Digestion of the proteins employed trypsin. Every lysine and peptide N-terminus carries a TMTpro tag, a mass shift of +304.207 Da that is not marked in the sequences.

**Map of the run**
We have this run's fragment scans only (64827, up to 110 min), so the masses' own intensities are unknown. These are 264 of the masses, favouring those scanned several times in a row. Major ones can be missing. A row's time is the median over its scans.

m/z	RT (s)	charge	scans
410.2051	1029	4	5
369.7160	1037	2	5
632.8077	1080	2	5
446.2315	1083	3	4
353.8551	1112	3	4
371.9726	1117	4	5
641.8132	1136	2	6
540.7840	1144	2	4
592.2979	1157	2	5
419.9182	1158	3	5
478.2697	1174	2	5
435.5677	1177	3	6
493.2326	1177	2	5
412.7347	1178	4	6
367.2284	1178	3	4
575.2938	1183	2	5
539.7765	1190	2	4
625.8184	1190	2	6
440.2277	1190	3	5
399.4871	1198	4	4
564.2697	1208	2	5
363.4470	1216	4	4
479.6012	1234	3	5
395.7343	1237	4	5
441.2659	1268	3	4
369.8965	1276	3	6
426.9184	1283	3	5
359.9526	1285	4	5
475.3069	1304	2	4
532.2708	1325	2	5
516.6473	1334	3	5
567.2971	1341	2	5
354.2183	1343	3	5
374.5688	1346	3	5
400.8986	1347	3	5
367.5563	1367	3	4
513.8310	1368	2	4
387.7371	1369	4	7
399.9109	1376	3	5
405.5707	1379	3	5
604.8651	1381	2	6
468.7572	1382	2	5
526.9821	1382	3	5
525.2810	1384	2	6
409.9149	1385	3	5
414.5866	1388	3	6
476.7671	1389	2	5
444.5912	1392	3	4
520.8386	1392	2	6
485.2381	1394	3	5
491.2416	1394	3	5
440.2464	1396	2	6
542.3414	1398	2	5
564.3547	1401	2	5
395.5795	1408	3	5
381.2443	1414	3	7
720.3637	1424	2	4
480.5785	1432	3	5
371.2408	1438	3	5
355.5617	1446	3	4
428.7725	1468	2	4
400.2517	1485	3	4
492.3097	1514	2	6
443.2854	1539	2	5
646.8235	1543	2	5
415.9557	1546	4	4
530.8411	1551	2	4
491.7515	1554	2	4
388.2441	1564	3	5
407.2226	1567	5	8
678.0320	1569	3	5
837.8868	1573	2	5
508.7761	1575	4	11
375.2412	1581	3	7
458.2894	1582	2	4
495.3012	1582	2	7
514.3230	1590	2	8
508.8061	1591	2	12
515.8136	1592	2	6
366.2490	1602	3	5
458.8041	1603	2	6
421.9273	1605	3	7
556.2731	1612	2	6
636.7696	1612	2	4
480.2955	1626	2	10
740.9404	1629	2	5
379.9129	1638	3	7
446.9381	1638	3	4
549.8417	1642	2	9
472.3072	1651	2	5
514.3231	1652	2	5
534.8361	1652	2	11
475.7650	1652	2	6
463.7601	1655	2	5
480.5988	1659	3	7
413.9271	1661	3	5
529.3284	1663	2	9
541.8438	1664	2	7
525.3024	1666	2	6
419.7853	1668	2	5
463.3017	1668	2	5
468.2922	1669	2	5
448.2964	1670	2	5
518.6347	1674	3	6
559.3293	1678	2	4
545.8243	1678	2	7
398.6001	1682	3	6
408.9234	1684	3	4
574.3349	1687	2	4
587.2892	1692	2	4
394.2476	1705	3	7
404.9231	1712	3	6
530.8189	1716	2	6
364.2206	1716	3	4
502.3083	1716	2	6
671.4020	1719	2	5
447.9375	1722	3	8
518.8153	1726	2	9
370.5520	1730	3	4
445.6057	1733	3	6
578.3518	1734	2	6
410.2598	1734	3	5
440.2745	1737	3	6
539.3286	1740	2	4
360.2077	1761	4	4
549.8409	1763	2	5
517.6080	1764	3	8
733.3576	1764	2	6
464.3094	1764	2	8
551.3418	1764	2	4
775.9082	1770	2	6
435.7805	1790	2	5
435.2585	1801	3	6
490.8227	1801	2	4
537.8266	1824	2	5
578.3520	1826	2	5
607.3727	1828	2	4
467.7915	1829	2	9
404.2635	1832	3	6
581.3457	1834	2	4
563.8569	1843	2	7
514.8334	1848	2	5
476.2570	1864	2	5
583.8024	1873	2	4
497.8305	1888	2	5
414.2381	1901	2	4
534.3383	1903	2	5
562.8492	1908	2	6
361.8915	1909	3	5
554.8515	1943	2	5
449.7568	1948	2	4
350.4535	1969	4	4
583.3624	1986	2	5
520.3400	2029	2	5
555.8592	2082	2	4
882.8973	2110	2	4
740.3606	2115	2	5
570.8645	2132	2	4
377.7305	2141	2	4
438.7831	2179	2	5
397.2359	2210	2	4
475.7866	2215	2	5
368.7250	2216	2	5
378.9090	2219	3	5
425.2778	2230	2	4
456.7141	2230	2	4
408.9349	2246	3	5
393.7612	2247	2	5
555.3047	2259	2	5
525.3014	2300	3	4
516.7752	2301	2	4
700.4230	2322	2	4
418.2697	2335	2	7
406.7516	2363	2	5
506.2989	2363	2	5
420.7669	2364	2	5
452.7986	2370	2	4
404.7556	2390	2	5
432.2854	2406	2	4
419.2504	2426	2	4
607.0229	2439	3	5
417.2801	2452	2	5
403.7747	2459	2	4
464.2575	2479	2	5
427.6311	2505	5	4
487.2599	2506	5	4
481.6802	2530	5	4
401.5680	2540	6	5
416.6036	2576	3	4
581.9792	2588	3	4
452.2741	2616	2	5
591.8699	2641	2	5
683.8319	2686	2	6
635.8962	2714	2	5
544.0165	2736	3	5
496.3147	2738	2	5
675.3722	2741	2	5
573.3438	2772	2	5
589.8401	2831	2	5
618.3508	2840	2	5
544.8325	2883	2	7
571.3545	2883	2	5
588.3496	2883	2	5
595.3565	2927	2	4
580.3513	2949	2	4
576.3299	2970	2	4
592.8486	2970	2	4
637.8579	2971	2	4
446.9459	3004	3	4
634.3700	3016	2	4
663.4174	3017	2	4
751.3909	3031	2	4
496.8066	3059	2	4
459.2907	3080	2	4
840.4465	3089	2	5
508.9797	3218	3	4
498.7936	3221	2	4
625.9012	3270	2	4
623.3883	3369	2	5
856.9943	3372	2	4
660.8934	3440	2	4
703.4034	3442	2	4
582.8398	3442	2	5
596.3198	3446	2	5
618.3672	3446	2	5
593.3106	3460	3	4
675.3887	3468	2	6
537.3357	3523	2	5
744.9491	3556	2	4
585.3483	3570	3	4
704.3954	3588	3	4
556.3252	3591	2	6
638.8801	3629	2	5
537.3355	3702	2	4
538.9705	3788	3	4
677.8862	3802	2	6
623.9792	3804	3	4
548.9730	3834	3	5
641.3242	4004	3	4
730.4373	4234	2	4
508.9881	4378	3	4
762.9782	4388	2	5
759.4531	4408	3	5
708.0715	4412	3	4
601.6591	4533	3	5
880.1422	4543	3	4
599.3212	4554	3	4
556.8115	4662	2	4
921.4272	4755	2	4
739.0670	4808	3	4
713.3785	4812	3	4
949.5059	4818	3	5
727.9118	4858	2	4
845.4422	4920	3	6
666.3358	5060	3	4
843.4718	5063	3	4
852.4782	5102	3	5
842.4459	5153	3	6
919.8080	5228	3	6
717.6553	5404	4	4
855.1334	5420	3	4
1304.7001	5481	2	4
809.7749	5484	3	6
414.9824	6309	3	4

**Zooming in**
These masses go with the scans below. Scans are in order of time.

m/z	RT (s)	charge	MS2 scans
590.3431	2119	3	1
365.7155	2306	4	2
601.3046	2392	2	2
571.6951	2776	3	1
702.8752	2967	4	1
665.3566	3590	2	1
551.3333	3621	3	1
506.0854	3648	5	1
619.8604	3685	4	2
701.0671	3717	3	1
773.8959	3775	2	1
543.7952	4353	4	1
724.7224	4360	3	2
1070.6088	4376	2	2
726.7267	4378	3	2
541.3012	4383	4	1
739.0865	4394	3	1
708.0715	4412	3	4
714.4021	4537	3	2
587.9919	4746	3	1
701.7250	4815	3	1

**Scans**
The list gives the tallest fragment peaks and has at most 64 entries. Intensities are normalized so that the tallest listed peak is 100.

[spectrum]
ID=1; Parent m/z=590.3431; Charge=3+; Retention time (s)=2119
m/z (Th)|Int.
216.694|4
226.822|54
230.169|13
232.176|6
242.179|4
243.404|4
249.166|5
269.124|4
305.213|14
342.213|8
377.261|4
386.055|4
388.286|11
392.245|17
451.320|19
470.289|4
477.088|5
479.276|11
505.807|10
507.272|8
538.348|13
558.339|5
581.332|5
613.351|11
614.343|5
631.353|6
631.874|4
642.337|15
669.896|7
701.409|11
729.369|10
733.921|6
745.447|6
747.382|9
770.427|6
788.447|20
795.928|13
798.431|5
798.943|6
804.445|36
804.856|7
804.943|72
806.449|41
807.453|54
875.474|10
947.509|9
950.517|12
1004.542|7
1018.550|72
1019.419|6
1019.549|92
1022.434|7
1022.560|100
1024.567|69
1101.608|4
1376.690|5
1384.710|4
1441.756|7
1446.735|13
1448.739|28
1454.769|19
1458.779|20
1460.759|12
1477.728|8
Best hit: SDKAQSLQQR (confidence 0.90)
Identified fragments: 631.353 (y5), 631.874 (y8(2+)), 392.245 (b1), 507.272 (b2), 470.289 (b3(2+)), 505.807 (b4(2+)), 613.351 (b6(2+)), 669.896 (b7(2+)), 733.921 (b8(2+)), 479.276 (a2), 305.213 (intact tag)

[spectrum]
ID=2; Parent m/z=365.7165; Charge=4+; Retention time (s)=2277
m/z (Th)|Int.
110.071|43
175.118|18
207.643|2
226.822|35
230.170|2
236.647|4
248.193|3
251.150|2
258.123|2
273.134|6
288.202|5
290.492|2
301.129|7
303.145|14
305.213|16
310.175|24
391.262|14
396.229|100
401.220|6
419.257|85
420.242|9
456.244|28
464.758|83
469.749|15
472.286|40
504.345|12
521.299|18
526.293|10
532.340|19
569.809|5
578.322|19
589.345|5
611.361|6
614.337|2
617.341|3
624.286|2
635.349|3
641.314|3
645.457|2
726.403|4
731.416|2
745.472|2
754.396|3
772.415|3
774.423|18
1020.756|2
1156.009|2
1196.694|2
Best hit: NIHYRPSIR (confidence 0.99)
Identified fragments: 175.118 (y1), 288.202 (y2), 472.286 (y4), 236.647 (y4(2+)), 396.229 (y6(2+)), 464.758 (y7(2+)), 310.175 (y7(3+)), 521.299 (y8(2+)), 419.257 (b1), 532.340 (b2), 611.361 (y5-17), 774.423 (y6-17), 456.244 (y7-17(2+)), 391.262 (a1), 504.345 (a2), 251.150 (int(IH)), 273.134 (int(HY-28)), 301.129 (int(HY)), 110.071 (immonium H), 305.213 (intact tag)

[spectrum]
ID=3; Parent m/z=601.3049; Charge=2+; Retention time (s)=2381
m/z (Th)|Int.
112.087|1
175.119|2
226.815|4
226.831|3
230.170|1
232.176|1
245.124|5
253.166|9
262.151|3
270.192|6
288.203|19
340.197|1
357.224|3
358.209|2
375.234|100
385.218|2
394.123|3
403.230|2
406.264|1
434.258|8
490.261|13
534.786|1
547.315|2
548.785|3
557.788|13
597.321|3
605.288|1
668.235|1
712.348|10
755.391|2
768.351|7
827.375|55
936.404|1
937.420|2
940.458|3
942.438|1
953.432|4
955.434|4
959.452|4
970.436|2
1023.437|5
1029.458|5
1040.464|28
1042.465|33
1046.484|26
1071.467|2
Best hit: EYDDIRS (confidence 0.99)
Identified fragments: 262.151 (y2), 375.234 (y3), 490.261 (y4), 605.288 (y5), 768.351 (y6), 434.258 (b1), 597.321 (b2), 712.348 (b3), 827.375 (b4), 940.458 (b5), 548.785 (b6(2+)), 245.124 (y2-17), 357.224 (y3-18), 358.209 (y3-17), 406.264 (a1), 270.192 (int(IR)), 385.218 (int(DIR)), 394.123 (int(YDD)), 112.087 (immonium R-17)

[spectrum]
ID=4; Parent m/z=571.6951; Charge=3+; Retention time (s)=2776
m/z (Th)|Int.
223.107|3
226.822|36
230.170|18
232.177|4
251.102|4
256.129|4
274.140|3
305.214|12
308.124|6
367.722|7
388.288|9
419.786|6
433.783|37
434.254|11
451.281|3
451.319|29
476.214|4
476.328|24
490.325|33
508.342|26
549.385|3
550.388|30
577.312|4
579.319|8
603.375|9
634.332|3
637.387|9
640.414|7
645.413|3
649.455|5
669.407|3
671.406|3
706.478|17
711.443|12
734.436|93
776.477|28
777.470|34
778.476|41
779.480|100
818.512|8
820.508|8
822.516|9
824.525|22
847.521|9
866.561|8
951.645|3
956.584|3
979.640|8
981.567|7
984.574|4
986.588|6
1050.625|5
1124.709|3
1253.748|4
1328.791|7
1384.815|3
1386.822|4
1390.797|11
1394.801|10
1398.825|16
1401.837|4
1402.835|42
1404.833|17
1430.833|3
Best hit: EKIPEGK (confidence 0.99)
Identified fragments: 451.319 (y1), 508.342 (y2), 637.387 (y3), 734.436 (y4), 367.722 (y4(2+)), 847.521 (y5), 640.414 (y6(2+)), 434.254 (b1), 866.561 (b2), 433.783 (b2(2+)), 979.640 (b3), 490.325 (b3(2+)), 603.375 (b5(2+)), 951.645 (a3), 305.214 (intact tag)

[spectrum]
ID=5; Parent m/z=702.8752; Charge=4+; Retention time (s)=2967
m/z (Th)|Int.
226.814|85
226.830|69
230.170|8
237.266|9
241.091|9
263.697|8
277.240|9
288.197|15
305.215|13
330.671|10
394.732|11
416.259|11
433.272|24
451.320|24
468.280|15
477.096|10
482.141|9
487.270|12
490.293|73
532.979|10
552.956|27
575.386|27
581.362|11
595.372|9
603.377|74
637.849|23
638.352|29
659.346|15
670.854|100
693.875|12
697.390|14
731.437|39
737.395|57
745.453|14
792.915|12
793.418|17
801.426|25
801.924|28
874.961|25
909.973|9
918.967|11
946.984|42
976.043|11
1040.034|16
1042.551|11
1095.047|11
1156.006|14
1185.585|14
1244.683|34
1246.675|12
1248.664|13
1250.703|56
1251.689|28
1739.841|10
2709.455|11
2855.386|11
Best hit: QGIQGQGSFQAQWQESHKR (confidence 0.99)
Identified fragments: 416.259 (y4(2+)), 637.849 (y7(2+)), 737.395 (y9(2+)), 801.426 (y10(2+)), 874.961 (y11(2+)), 946.984 (y13(2+)), 433.272 (b1), 490.293 (b2), 603.377 (b3), 731.437 (b4), 792.915 (y10-17(2+)), 1095.047 (y16-17(2+)), 1042.551 (b8-18), 575.386 (a3), 305.215 (intact tag), 638.352 (y7(2+) M+1), 793.418 (y10-17(2+) M+1), 801.924 (y10(2+) M+1)

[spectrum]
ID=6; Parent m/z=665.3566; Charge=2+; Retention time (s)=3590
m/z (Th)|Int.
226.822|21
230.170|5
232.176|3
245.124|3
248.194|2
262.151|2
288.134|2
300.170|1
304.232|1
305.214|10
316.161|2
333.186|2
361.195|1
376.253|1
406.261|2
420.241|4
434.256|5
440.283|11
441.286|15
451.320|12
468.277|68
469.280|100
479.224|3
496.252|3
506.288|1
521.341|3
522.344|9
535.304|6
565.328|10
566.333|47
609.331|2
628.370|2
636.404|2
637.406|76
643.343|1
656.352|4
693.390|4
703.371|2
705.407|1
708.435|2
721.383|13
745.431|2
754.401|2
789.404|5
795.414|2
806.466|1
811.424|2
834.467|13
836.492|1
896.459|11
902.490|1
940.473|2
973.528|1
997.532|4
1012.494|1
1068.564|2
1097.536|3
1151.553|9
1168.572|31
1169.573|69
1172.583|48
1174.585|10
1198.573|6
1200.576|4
Best hit: ETWIYASR (confidence 0.90)
Identified fragments: 262.151 (y2), 333.186 (y3), 496.252 (y4), 609.331 (y5), 795.414 (y6), 896.459 (y7), 434.256 (b1), 535.304 (b2), 721.383 (b3), 834.467 (b4), 997.532 (b5), 1068.564 (b6), 245.124 (y2-17), 316.161 (y3-17), 479.224 (y4-17), 703.371 (b3-18), 406.261 (a1), 693.390 (a3), 806.466 (a4), 656.352 (parent-18(2+)), 305.214 (intact tag)
Probably co-isolated: DPSQGLAGQQAWK, 3+, precursor 665.37. Ions: 451.320 (y1), 708.435 (y3), 789.404 (b5), 836.492 (y4), 902.490 (b6), 973.528 (b7)

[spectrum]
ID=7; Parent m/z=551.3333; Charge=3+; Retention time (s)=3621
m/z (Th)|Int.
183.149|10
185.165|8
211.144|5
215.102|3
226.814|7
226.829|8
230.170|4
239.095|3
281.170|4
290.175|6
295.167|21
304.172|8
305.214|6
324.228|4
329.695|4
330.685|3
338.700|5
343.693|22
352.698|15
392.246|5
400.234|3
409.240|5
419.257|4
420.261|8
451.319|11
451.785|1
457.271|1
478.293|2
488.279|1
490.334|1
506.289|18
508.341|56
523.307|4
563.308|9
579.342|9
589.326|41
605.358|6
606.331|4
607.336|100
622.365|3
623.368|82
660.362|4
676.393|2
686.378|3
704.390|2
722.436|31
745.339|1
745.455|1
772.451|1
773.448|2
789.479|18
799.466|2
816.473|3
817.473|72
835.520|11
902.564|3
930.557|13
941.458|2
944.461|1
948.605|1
Best hit: SNTPILVDGK (confidence 0.50) or SNTPIIVDGK (confidence 0.50)
Identified fragments for the first candidate: 451.319 (y1), 508.341 (y2), 623.368 (y3), 722.436 (y4), 835.520 (y5), 948.605 (y6), 392.246 (b1), 506.289 (b2), 607.336 (b3), 704.390 (b4), 817.473 (b5), 930.557 (b6), 490.334 (y2-18), 605.358 (y3-18), 622.365 (y9-17(2+)), 488.279 (b2-18), 589.326 (b3-18), 686.378 (b4-18), 799.466 (b5-18), 478.293 (a2), 579.342 (a3), 676.393 (a4), 789.479 (a5), 902.564 (a6), 183.149 (int(PI-28)), 211.144 (int(PI)), 215.102 (int(VD)), 324.228 (int(PIL)), 305.214 (intact tag)

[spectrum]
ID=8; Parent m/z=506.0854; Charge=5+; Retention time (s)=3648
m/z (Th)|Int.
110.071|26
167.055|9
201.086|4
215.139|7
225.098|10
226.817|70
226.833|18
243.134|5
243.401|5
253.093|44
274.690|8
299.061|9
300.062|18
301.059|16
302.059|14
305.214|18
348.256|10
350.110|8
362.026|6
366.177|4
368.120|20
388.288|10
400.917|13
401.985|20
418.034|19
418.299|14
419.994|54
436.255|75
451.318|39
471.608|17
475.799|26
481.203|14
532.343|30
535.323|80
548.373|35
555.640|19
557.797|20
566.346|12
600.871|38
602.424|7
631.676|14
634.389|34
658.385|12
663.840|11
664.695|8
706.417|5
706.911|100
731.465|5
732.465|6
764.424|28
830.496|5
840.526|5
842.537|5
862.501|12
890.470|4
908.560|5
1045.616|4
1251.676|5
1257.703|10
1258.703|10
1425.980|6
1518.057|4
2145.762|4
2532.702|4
Best hit: MVVLDHDPDHIETLRK (confidence 0.99)
Identified fragments: 451.318 (y1), 475.799 (y5(2+)), 532.343 (y6(2+)), 600.871 (y7(2+)), 400.917 (y7(3+)), 658.385 (y8(2+)), 706.911 (y9(2+)), 471.608 (y9(3+)), 764.424 (y10(2+)), 555.640 (y11(3+)), 890.470 (y12(2+)), 631.676 (y13(3+)), 664.695 (y14(3+)), 436.255 (b1), 535.323 (b2), 634.389 (b3), 862.501 (b5), 557.797 (b7(2+)), 663.840 (b9(2+)), 215.139 (int(TL)), 225.098 (int(DH-28)), 243.134 (int(IE)), 253.093 (int(DH)), 366.177 (int(LDH)), 368.120 (int(DHD)), 481.203 (int(LDHD)), 110.071 (immonium H), 305.214 (intact tag)

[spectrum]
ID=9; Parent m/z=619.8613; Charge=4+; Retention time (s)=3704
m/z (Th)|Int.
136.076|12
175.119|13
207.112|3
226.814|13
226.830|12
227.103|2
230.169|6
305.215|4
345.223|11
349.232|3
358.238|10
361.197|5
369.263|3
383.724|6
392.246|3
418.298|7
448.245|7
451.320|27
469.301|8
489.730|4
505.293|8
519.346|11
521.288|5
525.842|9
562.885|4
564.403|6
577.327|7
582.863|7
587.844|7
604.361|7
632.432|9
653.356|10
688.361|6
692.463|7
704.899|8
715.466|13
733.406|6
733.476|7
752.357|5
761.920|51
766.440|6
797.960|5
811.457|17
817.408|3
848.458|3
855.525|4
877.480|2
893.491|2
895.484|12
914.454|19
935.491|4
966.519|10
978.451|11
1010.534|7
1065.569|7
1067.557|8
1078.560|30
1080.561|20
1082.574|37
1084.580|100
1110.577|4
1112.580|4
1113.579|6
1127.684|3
Best hit: KAEINEN[Deamidated]GGVYAGLK (confidence 0.95)
Identified fragments: 451.320 (y1), 564.403 (y2), 692.463 (y4), 855.525 (y5), 369.263 (b1(2+)), 469.301 (b3(2+)), 525.842 (b4(2+)), 582.863 (b5(2+)), 704.899 (b7(2+)), 733.406 (b8(2+)), 761.920 (b9(2+)), 811.457 (b10(2+)), 136.076 (immonium Y), 305.215 (intact tag)

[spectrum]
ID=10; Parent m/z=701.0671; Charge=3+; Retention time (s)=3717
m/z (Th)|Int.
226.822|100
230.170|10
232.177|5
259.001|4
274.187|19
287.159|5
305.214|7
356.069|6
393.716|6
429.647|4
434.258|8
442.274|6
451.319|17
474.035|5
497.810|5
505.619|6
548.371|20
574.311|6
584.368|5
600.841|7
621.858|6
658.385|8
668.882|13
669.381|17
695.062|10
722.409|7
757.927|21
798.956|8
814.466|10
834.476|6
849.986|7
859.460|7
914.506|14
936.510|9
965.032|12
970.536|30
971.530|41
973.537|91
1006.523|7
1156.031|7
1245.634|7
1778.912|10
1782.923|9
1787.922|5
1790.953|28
Best hit: EAGKTFSNAIAEVR (confidence 0.99)
Identified fragments: 274.187 (y2), 658.385 (y6), 859.460 (y8), 1006.523 (y9), 798.956 (y12(2+)), 834.476 (y13(2+)), 434.258 (b1), 497.810 (b4(2+)), 722.409 (b8(2+)), 757.927 (b9(2+)), 814.466 (b10(2+)), 849.986 (b11(2+)), 914.506 (b12(2+)), 695.062 (parent-18(3+)), 305.214 (intact tag)

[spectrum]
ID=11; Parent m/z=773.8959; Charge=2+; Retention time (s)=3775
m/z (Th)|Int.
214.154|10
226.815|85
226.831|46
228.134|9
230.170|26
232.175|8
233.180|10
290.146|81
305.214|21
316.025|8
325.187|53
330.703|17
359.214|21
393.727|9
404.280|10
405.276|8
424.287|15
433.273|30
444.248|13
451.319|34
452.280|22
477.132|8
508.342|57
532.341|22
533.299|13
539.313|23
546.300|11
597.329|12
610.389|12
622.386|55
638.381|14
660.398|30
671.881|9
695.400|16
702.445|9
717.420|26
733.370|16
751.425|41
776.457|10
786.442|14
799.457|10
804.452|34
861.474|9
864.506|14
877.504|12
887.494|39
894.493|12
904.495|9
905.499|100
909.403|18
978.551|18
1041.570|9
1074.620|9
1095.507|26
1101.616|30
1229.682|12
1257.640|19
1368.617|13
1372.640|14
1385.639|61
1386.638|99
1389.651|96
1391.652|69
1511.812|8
Best hit: FSVGAQTFDDR (confidence 0.99)
Identified fragments: 290.146 (y2), 909.403 (y8), 1095.507 (y10), 452.280 (b1), 539.313 (b2), 638.381 (b3), 695.400 (b4), 894.493 (b6), 1257.640 (b9), 424.287 (a1), 610.389 (a3), 305.214 (intact tag)
Probably co-isolated: QVQGSTPVQLNLENGK, 3+, precursor 774.11. Ions: 451.319 (y1), 508.342 (y2), 532.341 (b2), 622.386 (y3), 660.398 (b3), 717.420 (b4), 751.425 (y4), 804.452 (b5), 864.506 (y5), 905.499 (b6), 978.551 (y6), 1101.616 (b8), 1229.682 (b9)

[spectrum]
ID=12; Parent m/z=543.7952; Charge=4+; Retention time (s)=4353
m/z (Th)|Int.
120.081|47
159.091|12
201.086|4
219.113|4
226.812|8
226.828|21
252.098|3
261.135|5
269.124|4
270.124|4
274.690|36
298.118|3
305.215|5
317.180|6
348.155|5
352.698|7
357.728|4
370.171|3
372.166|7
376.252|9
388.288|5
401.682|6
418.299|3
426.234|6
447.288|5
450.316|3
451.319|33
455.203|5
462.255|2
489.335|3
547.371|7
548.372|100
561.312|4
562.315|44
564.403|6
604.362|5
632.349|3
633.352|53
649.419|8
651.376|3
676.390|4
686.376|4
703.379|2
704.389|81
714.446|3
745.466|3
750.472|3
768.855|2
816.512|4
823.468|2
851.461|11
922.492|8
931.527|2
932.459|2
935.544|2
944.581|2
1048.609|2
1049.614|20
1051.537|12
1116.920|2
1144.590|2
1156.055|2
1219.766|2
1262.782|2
Best hit: AADAAFAEWGQTTPK (confidence 0.99)
Identified fragments: 451.319 (y1), 548.372 (y2), 274.690 (y2(2+)), 649.419 (y3), 750.472 (y4), 935.544 (y6), 561.312 (y7(2+)), 376.252 (b1), 447.288 (b2), 562.315 (b3), 633.352 (b4), 704.389 (b5), 851.461 (b6), 922.492 (b7), 1051.537 (b8), 686.376 (b5-18), 676.390 (a5), 823.468 (a6), 201.086 (int(AE)), 219.113 (int(AF)), 348.155 (int(FAE)), 372.166 (int(WGQ)), 120.081 (immonium F), 159.091 (immonium W), 305.215 (intact tag)

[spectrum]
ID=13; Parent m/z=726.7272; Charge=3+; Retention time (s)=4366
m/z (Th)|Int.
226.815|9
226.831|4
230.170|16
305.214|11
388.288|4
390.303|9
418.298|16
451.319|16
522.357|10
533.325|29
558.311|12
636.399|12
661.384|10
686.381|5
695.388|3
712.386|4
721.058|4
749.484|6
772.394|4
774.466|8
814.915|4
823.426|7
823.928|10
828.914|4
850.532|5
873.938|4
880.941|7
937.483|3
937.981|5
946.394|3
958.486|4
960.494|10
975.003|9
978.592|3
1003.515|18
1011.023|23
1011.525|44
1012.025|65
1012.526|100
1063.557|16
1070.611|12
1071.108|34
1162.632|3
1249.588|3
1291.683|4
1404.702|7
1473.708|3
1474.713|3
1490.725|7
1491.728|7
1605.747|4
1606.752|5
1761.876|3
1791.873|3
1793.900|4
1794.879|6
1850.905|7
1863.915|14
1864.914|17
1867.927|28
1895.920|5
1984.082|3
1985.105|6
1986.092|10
Best hit: not identified

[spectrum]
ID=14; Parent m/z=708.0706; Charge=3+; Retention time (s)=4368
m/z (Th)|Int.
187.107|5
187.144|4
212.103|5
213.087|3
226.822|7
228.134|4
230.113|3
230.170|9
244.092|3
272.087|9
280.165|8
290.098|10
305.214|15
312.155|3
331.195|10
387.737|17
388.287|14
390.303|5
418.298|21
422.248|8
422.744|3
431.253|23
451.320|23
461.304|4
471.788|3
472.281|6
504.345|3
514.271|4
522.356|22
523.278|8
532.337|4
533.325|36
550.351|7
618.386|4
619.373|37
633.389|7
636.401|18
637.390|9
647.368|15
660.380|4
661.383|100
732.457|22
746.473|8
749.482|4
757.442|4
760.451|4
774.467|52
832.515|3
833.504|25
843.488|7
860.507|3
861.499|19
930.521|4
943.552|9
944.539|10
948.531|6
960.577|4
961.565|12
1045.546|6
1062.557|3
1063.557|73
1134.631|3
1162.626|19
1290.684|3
Best hit: IDQLSSDVQT[Dehydrated]LNAK (confidence 0.90)
Identified fragments: 451.320 (y1), 522.356 (y2), 636.401 (y3), 749.482 (y4), 832.515 (y5), 960.577 (y6), 418.298 (b1), 533.325 (b2), 661.383 (b3), 774.467 (b4), 861.499 (b5), 948.531 (b6), 1063.557 (b7), 1162.626 (b8), 1290.684 (b9), 504.345 (y2-18), 618.386 (y3-18), 619.373 (y3-17), 732.457 (y4-17), 943.552 (y6-17), 471.788 (y6-18(2+)), 472.281 (y6-17(2+)), 757.442 (b4-17), 843.488 (b5-18), 930.521 (b6-18), 1045.546 (b7-18), 390.303 (a1), 633.389 (a3), 746.473 (a4), 833.504 (a5), 1134.631 (a8), 212.103 (int(QT[Dehydrated])), 228.134 (int(VQ)), 244.092 (int(DQ)), 272.087 (int(SSD-18)), 290.098 (int(SSD)), 305.214 (intact tag)

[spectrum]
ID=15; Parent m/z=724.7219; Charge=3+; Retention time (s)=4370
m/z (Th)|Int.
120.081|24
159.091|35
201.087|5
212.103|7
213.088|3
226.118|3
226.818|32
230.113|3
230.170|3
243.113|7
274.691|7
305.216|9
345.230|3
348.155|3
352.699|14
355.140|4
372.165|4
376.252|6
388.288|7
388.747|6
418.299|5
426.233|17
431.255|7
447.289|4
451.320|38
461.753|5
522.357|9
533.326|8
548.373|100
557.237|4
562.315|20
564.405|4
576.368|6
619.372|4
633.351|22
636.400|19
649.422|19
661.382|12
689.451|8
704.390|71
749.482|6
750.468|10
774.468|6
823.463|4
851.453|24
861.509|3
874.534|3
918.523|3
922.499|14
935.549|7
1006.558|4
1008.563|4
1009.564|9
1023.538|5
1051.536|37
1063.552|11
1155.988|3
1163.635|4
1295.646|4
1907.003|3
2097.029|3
Same neutral mass as scan 12, at another charge and at about the same time. Recurring here: that scan's b7, b8, y1, y2, y2(2+), y3, y4 and y6.
Best hit: AADAAFAEWGQTTPK (confidence 0.99)
Identified fragments: 451.320 (y1), 548.373 (y2), 274.691 (y2(2+)), 649.422 (y3), 750.468 (y4), 935.549 (y6), 376.252 (b1), 447.289 (b2), 562.315 (b3), 633.351 (b4), 704.390 (b5), 851.453 (b6), 922.499 (b7), 1051.536 (b8), 861.509 (y5-17), 431.255 (y5-17(2+)), 918.523 (y6-17), 823.463 (a6), 1023.538 (a8), 201.087 (int(AE)), 212.103 (int(QT-18)), 230.113 (int(QT)), 348.155 (int(FAE)), 372.165 (int(WGQ)), 120.081 (immonium F), 159.091 (immonium W), 305.216 (intact tag)

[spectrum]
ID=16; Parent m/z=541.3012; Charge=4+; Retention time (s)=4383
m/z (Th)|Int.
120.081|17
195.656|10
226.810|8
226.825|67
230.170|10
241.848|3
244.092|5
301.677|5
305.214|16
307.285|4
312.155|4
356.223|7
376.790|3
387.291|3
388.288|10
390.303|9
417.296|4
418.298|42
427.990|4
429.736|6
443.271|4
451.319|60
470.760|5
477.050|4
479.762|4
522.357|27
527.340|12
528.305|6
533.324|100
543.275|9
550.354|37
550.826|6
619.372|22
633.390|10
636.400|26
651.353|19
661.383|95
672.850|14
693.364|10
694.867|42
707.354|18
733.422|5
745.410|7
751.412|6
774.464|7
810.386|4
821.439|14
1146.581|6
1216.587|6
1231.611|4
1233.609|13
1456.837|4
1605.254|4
Relative to scan 14, this peptide measures about 39.99 Da heavier. Recurring here: that scan's b1, b2, b3, b4, y1, y2 and y3.
Best hit: IDQLSSDVQTLNAK with a sodium ion in place of a proton (+21.982 Da); the site is not settled (confidence 0.90)
Identified fragments: 451.319 (y1), 522.357 (y2), 636.400 (y3), 651.353 (y9(2+)), 694.867 (y10(2+)), 751.412 (y11(2+)), 418.298 (b1), 533.324 (b2), 661.383 (b3), 774.464 (b4), 619.372 (y3-17), 390.303 (a1), 633.390 (a3), 244.092 (int(DQ)), 305.214 (intact tag)

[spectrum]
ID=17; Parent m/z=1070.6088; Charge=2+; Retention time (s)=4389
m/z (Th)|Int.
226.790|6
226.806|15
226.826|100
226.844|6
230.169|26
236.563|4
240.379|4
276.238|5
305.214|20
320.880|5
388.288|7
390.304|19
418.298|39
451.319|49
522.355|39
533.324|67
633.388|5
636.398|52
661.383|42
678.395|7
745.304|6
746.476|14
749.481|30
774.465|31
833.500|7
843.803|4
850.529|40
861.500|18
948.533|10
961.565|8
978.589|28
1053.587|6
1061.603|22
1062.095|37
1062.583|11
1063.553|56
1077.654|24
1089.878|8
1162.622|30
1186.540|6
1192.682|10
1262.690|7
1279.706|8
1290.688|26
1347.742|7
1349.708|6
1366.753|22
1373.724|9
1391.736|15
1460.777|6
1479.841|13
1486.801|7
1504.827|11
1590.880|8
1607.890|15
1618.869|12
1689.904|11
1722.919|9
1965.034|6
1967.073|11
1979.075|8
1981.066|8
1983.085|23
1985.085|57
Relative to scan 14, the neutral mass is about 18.01 Da heavier. Shared peaks include that scan's b6, b7, b8, b9, y1, y2, y3 and y4. Moved by the same mass: scan 14's y5 to 850.529, y6 to 978.589.
Best hit: IDQLSSDVQTLNAK (confidence 0.99)
Identified fragments: 451.319 (y1), 522.355 (y2), 636.398 (y3), 749.481 (y4), 850.529 (y5), 978.589 (y6), 1077.654 (y7), 1192.682 (y8), 1279.706 (y9), 1366.753 (y10), 1479.841 (y11), 1607.890 (y12), 1722.919 (y13), 418.298 (b1), 533.324 (b2), 661.383 (b3), 774.465 (b4), 861.500 (b5), 948.533 (b6), 1063.553 (b7), 1162.622 (b8), 1290.688 (b9), 1391.736 (b10), 1504.827 (b11), 1618.869 (b12), 1689.904 (b13), 833.500 (y5-17), 961.565 (y6-17), 1262.690 (y9-17), 1349.708 (y10-17), 1590.880 (y12-17), 1373.724 (b10-18), 1486.801 (b11-18), 390.304 (a1), 633.388 (a3), 746.476 (a4), 1061.603 (parent-18(2+)), 1062.095 (parent-17(2+)), 305.214 (intact tag)

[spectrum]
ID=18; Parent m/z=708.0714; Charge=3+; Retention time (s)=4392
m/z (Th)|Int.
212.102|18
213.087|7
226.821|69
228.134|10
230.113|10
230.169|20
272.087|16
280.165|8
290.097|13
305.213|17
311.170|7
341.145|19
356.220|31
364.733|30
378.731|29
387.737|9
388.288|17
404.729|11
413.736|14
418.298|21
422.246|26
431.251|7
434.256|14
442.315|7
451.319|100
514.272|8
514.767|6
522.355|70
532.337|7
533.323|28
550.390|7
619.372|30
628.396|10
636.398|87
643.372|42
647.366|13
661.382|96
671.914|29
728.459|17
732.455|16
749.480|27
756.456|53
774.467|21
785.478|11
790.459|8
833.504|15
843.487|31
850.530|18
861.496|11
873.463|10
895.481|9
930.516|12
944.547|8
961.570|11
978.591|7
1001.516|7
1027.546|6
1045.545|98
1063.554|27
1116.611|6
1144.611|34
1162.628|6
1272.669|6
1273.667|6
Best hit: unassigned

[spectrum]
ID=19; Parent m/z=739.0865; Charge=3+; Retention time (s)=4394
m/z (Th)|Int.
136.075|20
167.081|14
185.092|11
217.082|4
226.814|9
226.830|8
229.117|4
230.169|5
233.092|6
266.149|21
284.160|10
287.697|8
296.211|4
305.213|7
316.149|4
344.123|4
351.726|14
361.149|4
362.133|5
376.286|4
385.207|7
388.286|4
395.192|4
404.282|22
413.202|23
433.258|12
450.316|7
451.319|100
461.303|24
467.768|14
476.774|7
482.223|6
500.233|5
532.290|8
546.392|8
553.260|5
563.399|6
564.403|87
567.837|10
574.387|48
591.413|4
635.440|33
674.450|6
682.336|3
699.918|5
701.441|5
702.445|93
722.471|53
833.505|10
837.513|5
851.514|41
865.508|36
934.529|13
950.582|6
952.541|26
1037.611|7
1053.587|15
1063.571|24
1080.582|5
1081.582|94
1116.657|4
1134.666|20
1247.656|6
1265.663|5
Best hit: VGLQYSEPSVESALK (confidence 0.99)
Identified fragments: 451.319 (y1), 564.403 (y2), 635.440 (y3), 722.471 (y4), 851.514 (y5), 950.582 (y6), 1037.611 (y7), 1134.666 (y8), 567.837 (y8(2+)), 404.282 (b1), 461.303 (b2), 574.387 (b3), 702.445 (b4), 865.508 (b5), 952.541 (b6), 1081.582 (b7), 1265.663 (b9), 833.505 (y5-18), 1116.657 (y8-18), 934.529 (b6-18), 1063.571 (b7-18), 1247.656 (b9-18), 376.286 (a1), 546.392 (a3), 674.450 (a4), 837.513 (a5), 1053.587 (a7), 167.081 (int(PS-18)), 185.092 (int(PS)), 217.082 (int(SE)), 229.117 (int(VE)), 266.149 (int(PSV-18)), 284.160 (int(PSV)), 316.149 (int(SVE)), 413.202 (int(EPSV)), 500.233 (int(PSVES)), 136.075 (immonium Y), 305.213 (intact tag)

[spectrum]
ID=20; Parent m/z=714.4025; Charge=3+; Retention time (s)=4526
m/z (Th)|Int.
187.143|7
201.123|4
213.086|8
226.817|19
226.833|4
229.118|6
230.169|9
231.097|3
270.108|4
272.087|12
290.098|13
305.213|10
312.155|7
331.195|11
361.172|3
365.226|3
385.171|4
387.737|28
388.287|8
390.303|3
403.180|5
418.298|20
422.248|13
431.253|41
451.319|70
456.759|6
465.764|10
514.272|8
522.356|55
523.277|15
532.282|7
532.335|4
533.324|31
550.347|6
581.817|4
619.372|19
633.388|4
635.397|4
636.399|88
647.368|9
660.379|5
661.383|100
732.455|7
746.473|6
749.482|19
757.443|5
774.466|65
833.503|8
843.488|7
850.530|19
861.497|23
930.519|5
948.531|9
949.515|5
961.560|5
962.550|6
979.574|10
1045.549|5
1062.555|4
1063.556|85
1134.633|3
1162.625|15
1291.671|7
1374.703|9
Relative to scan 17, this peptide measures about 0.98 Da heavier. Shared peaks include that scan's b6, b7, b8, y1, y2, y3, y4 and y5. Moved by the same mass: scan 17's b9 to 1291.671, y6 to 979.574.
Best hit: IDQLSSDVQ[Deamidated]TLNAK (confidence 0.99)
Identified fragments: 451.319 (y1), 522.356 (y2), 636.399 (y3), 749.482 (y4), 850.530 (y5), 979.574 (y6), 418.298 (b1), 533.324 (b2), 661.383 (b3), 774.466 (b4), 861.497 (b5), 948.531 (b6), 1063.556 (b7), 1162.625 (b8), 1291.671 (b9), 619.372 (y3-17), 732.455 (y4-17), 833.503 (y5-17), 961.560 (y6-18), 962.550 (y6-17), 757.443 (b4-17), 843.488 (b5-18), 930.519 (b6-18), 1045.549 (b7-18), 1374.703 (b10-18), 390.303 (a1), 633.388 (a3), 746.473 (a4), 1134.633 (a8), 201.123 (int(LS)), 213.086 (int(Q[Deamidated]T-18)), 229.118 (int(VQ[Deamidated])), 231.097 (int(Q[Deamidated]T)), 272.087 (int(SSD-18)), 290.098 (int(SSD)), 403.180 (int(LSSD)), 305.213 (intact tag)

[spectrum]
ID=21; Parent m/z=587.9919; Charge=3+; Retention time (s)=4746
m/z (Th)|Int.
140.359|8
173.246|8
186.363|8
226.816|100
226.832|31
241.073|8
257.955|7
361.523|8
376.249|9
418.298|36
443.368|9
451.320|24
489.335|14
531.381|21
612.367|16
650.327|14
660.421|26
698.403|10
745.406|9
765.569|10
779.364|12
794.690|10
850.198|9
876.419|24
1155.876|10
Best hit: unassigned

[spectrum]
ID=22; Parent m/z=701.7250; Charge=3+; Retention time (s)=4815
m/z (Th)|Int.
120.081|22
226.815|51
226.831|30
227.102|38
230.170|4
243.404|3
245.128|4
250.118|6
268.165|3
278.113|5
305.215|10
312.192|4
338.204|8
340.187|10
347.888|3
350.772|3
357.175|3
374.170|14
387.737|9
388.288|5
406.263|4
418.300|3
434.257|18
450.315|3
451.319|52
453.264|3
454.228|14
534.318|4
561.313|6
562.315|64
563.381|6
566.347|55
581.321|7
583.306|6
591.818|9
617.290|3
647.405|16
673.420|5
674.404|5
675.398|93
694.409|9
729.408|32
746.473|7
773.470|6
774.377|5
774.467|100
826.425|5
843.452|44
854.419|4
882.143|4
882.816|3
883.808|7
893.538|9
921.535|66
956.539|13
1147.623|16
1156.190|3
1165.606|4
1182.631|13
Best hit: EQIVFPEINYDK (confidence 0.99)
Identified fragments: 451.319 (y1), 566.347 (y2), 729.408 (y3), 843.452 (y4), 956.539 (y5), 1182.631 (y7), 591.818 (y7(2+)), 434.257 (b1), 562.315 (b2), 675.398 (b3), 774.467 (b4), 921.535 (b5), 1147.623 (b7), 826.425 (y4-17), 1165.606 (y7-17), 583.306 (y7-17(2+)), 406.263 (a1), 534.318 (a2), 647.405 (a3), 746.473 (a4), 893.538 (a5), 227.102 (int(PE)), 245.128 (int(FP)), 250.118 (int(NY-28)), 278.113 (int(NY)), 340.187 (int(PEI)), 357.175 (int(EIN)), 374.170 (int(FPE)), 454.228 (int(PEIN)), 617.290 (int(PEINY)), 120.081 (immonium F), 305.215 (intact tag)

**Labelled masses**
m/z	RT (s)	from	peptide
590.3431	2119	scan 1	SDKAQSLQQR
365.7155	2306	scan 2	NIHYRPSIR
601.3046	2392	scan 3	EYDDIRS
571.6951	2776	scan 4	EKIPEGK
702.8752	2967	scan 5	QGIQGQGSFQAQWQESHKR
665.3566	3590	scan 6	ETWIYASR
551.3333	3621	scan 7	SNTPILVDGK (I or L uncertain)
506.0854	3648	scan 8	MVVLDHDPDHIETLRK
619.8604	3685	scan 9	KAEINEN[Deamidated]GGVYAGLK
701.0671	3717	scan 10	EAGKTFSNAIAEVR
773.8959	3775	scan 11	FSVGAQTFDDR
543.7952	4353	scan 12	AADAAFAEWGQTTPK
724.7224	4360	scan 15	AADAAFAEWGQTTPK
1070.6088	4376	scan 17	IDQLSSDVQTLNAK
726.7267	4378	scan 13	unknown
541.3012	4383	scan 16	IDQLSSDVQTLNAK with a sodium ion in place of a proton (+21.982 Da); the site is not settled
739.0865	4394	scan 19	VGLQYSEPSVESALK
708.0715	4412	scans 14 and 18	IDQLSSDVQT[Dehydrated]LNAK
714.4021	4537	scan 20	IDQLSSDVQ[Deamidated]TLNAK
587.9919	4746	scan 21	unknown
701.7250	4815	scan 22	EQIVFPEINYDK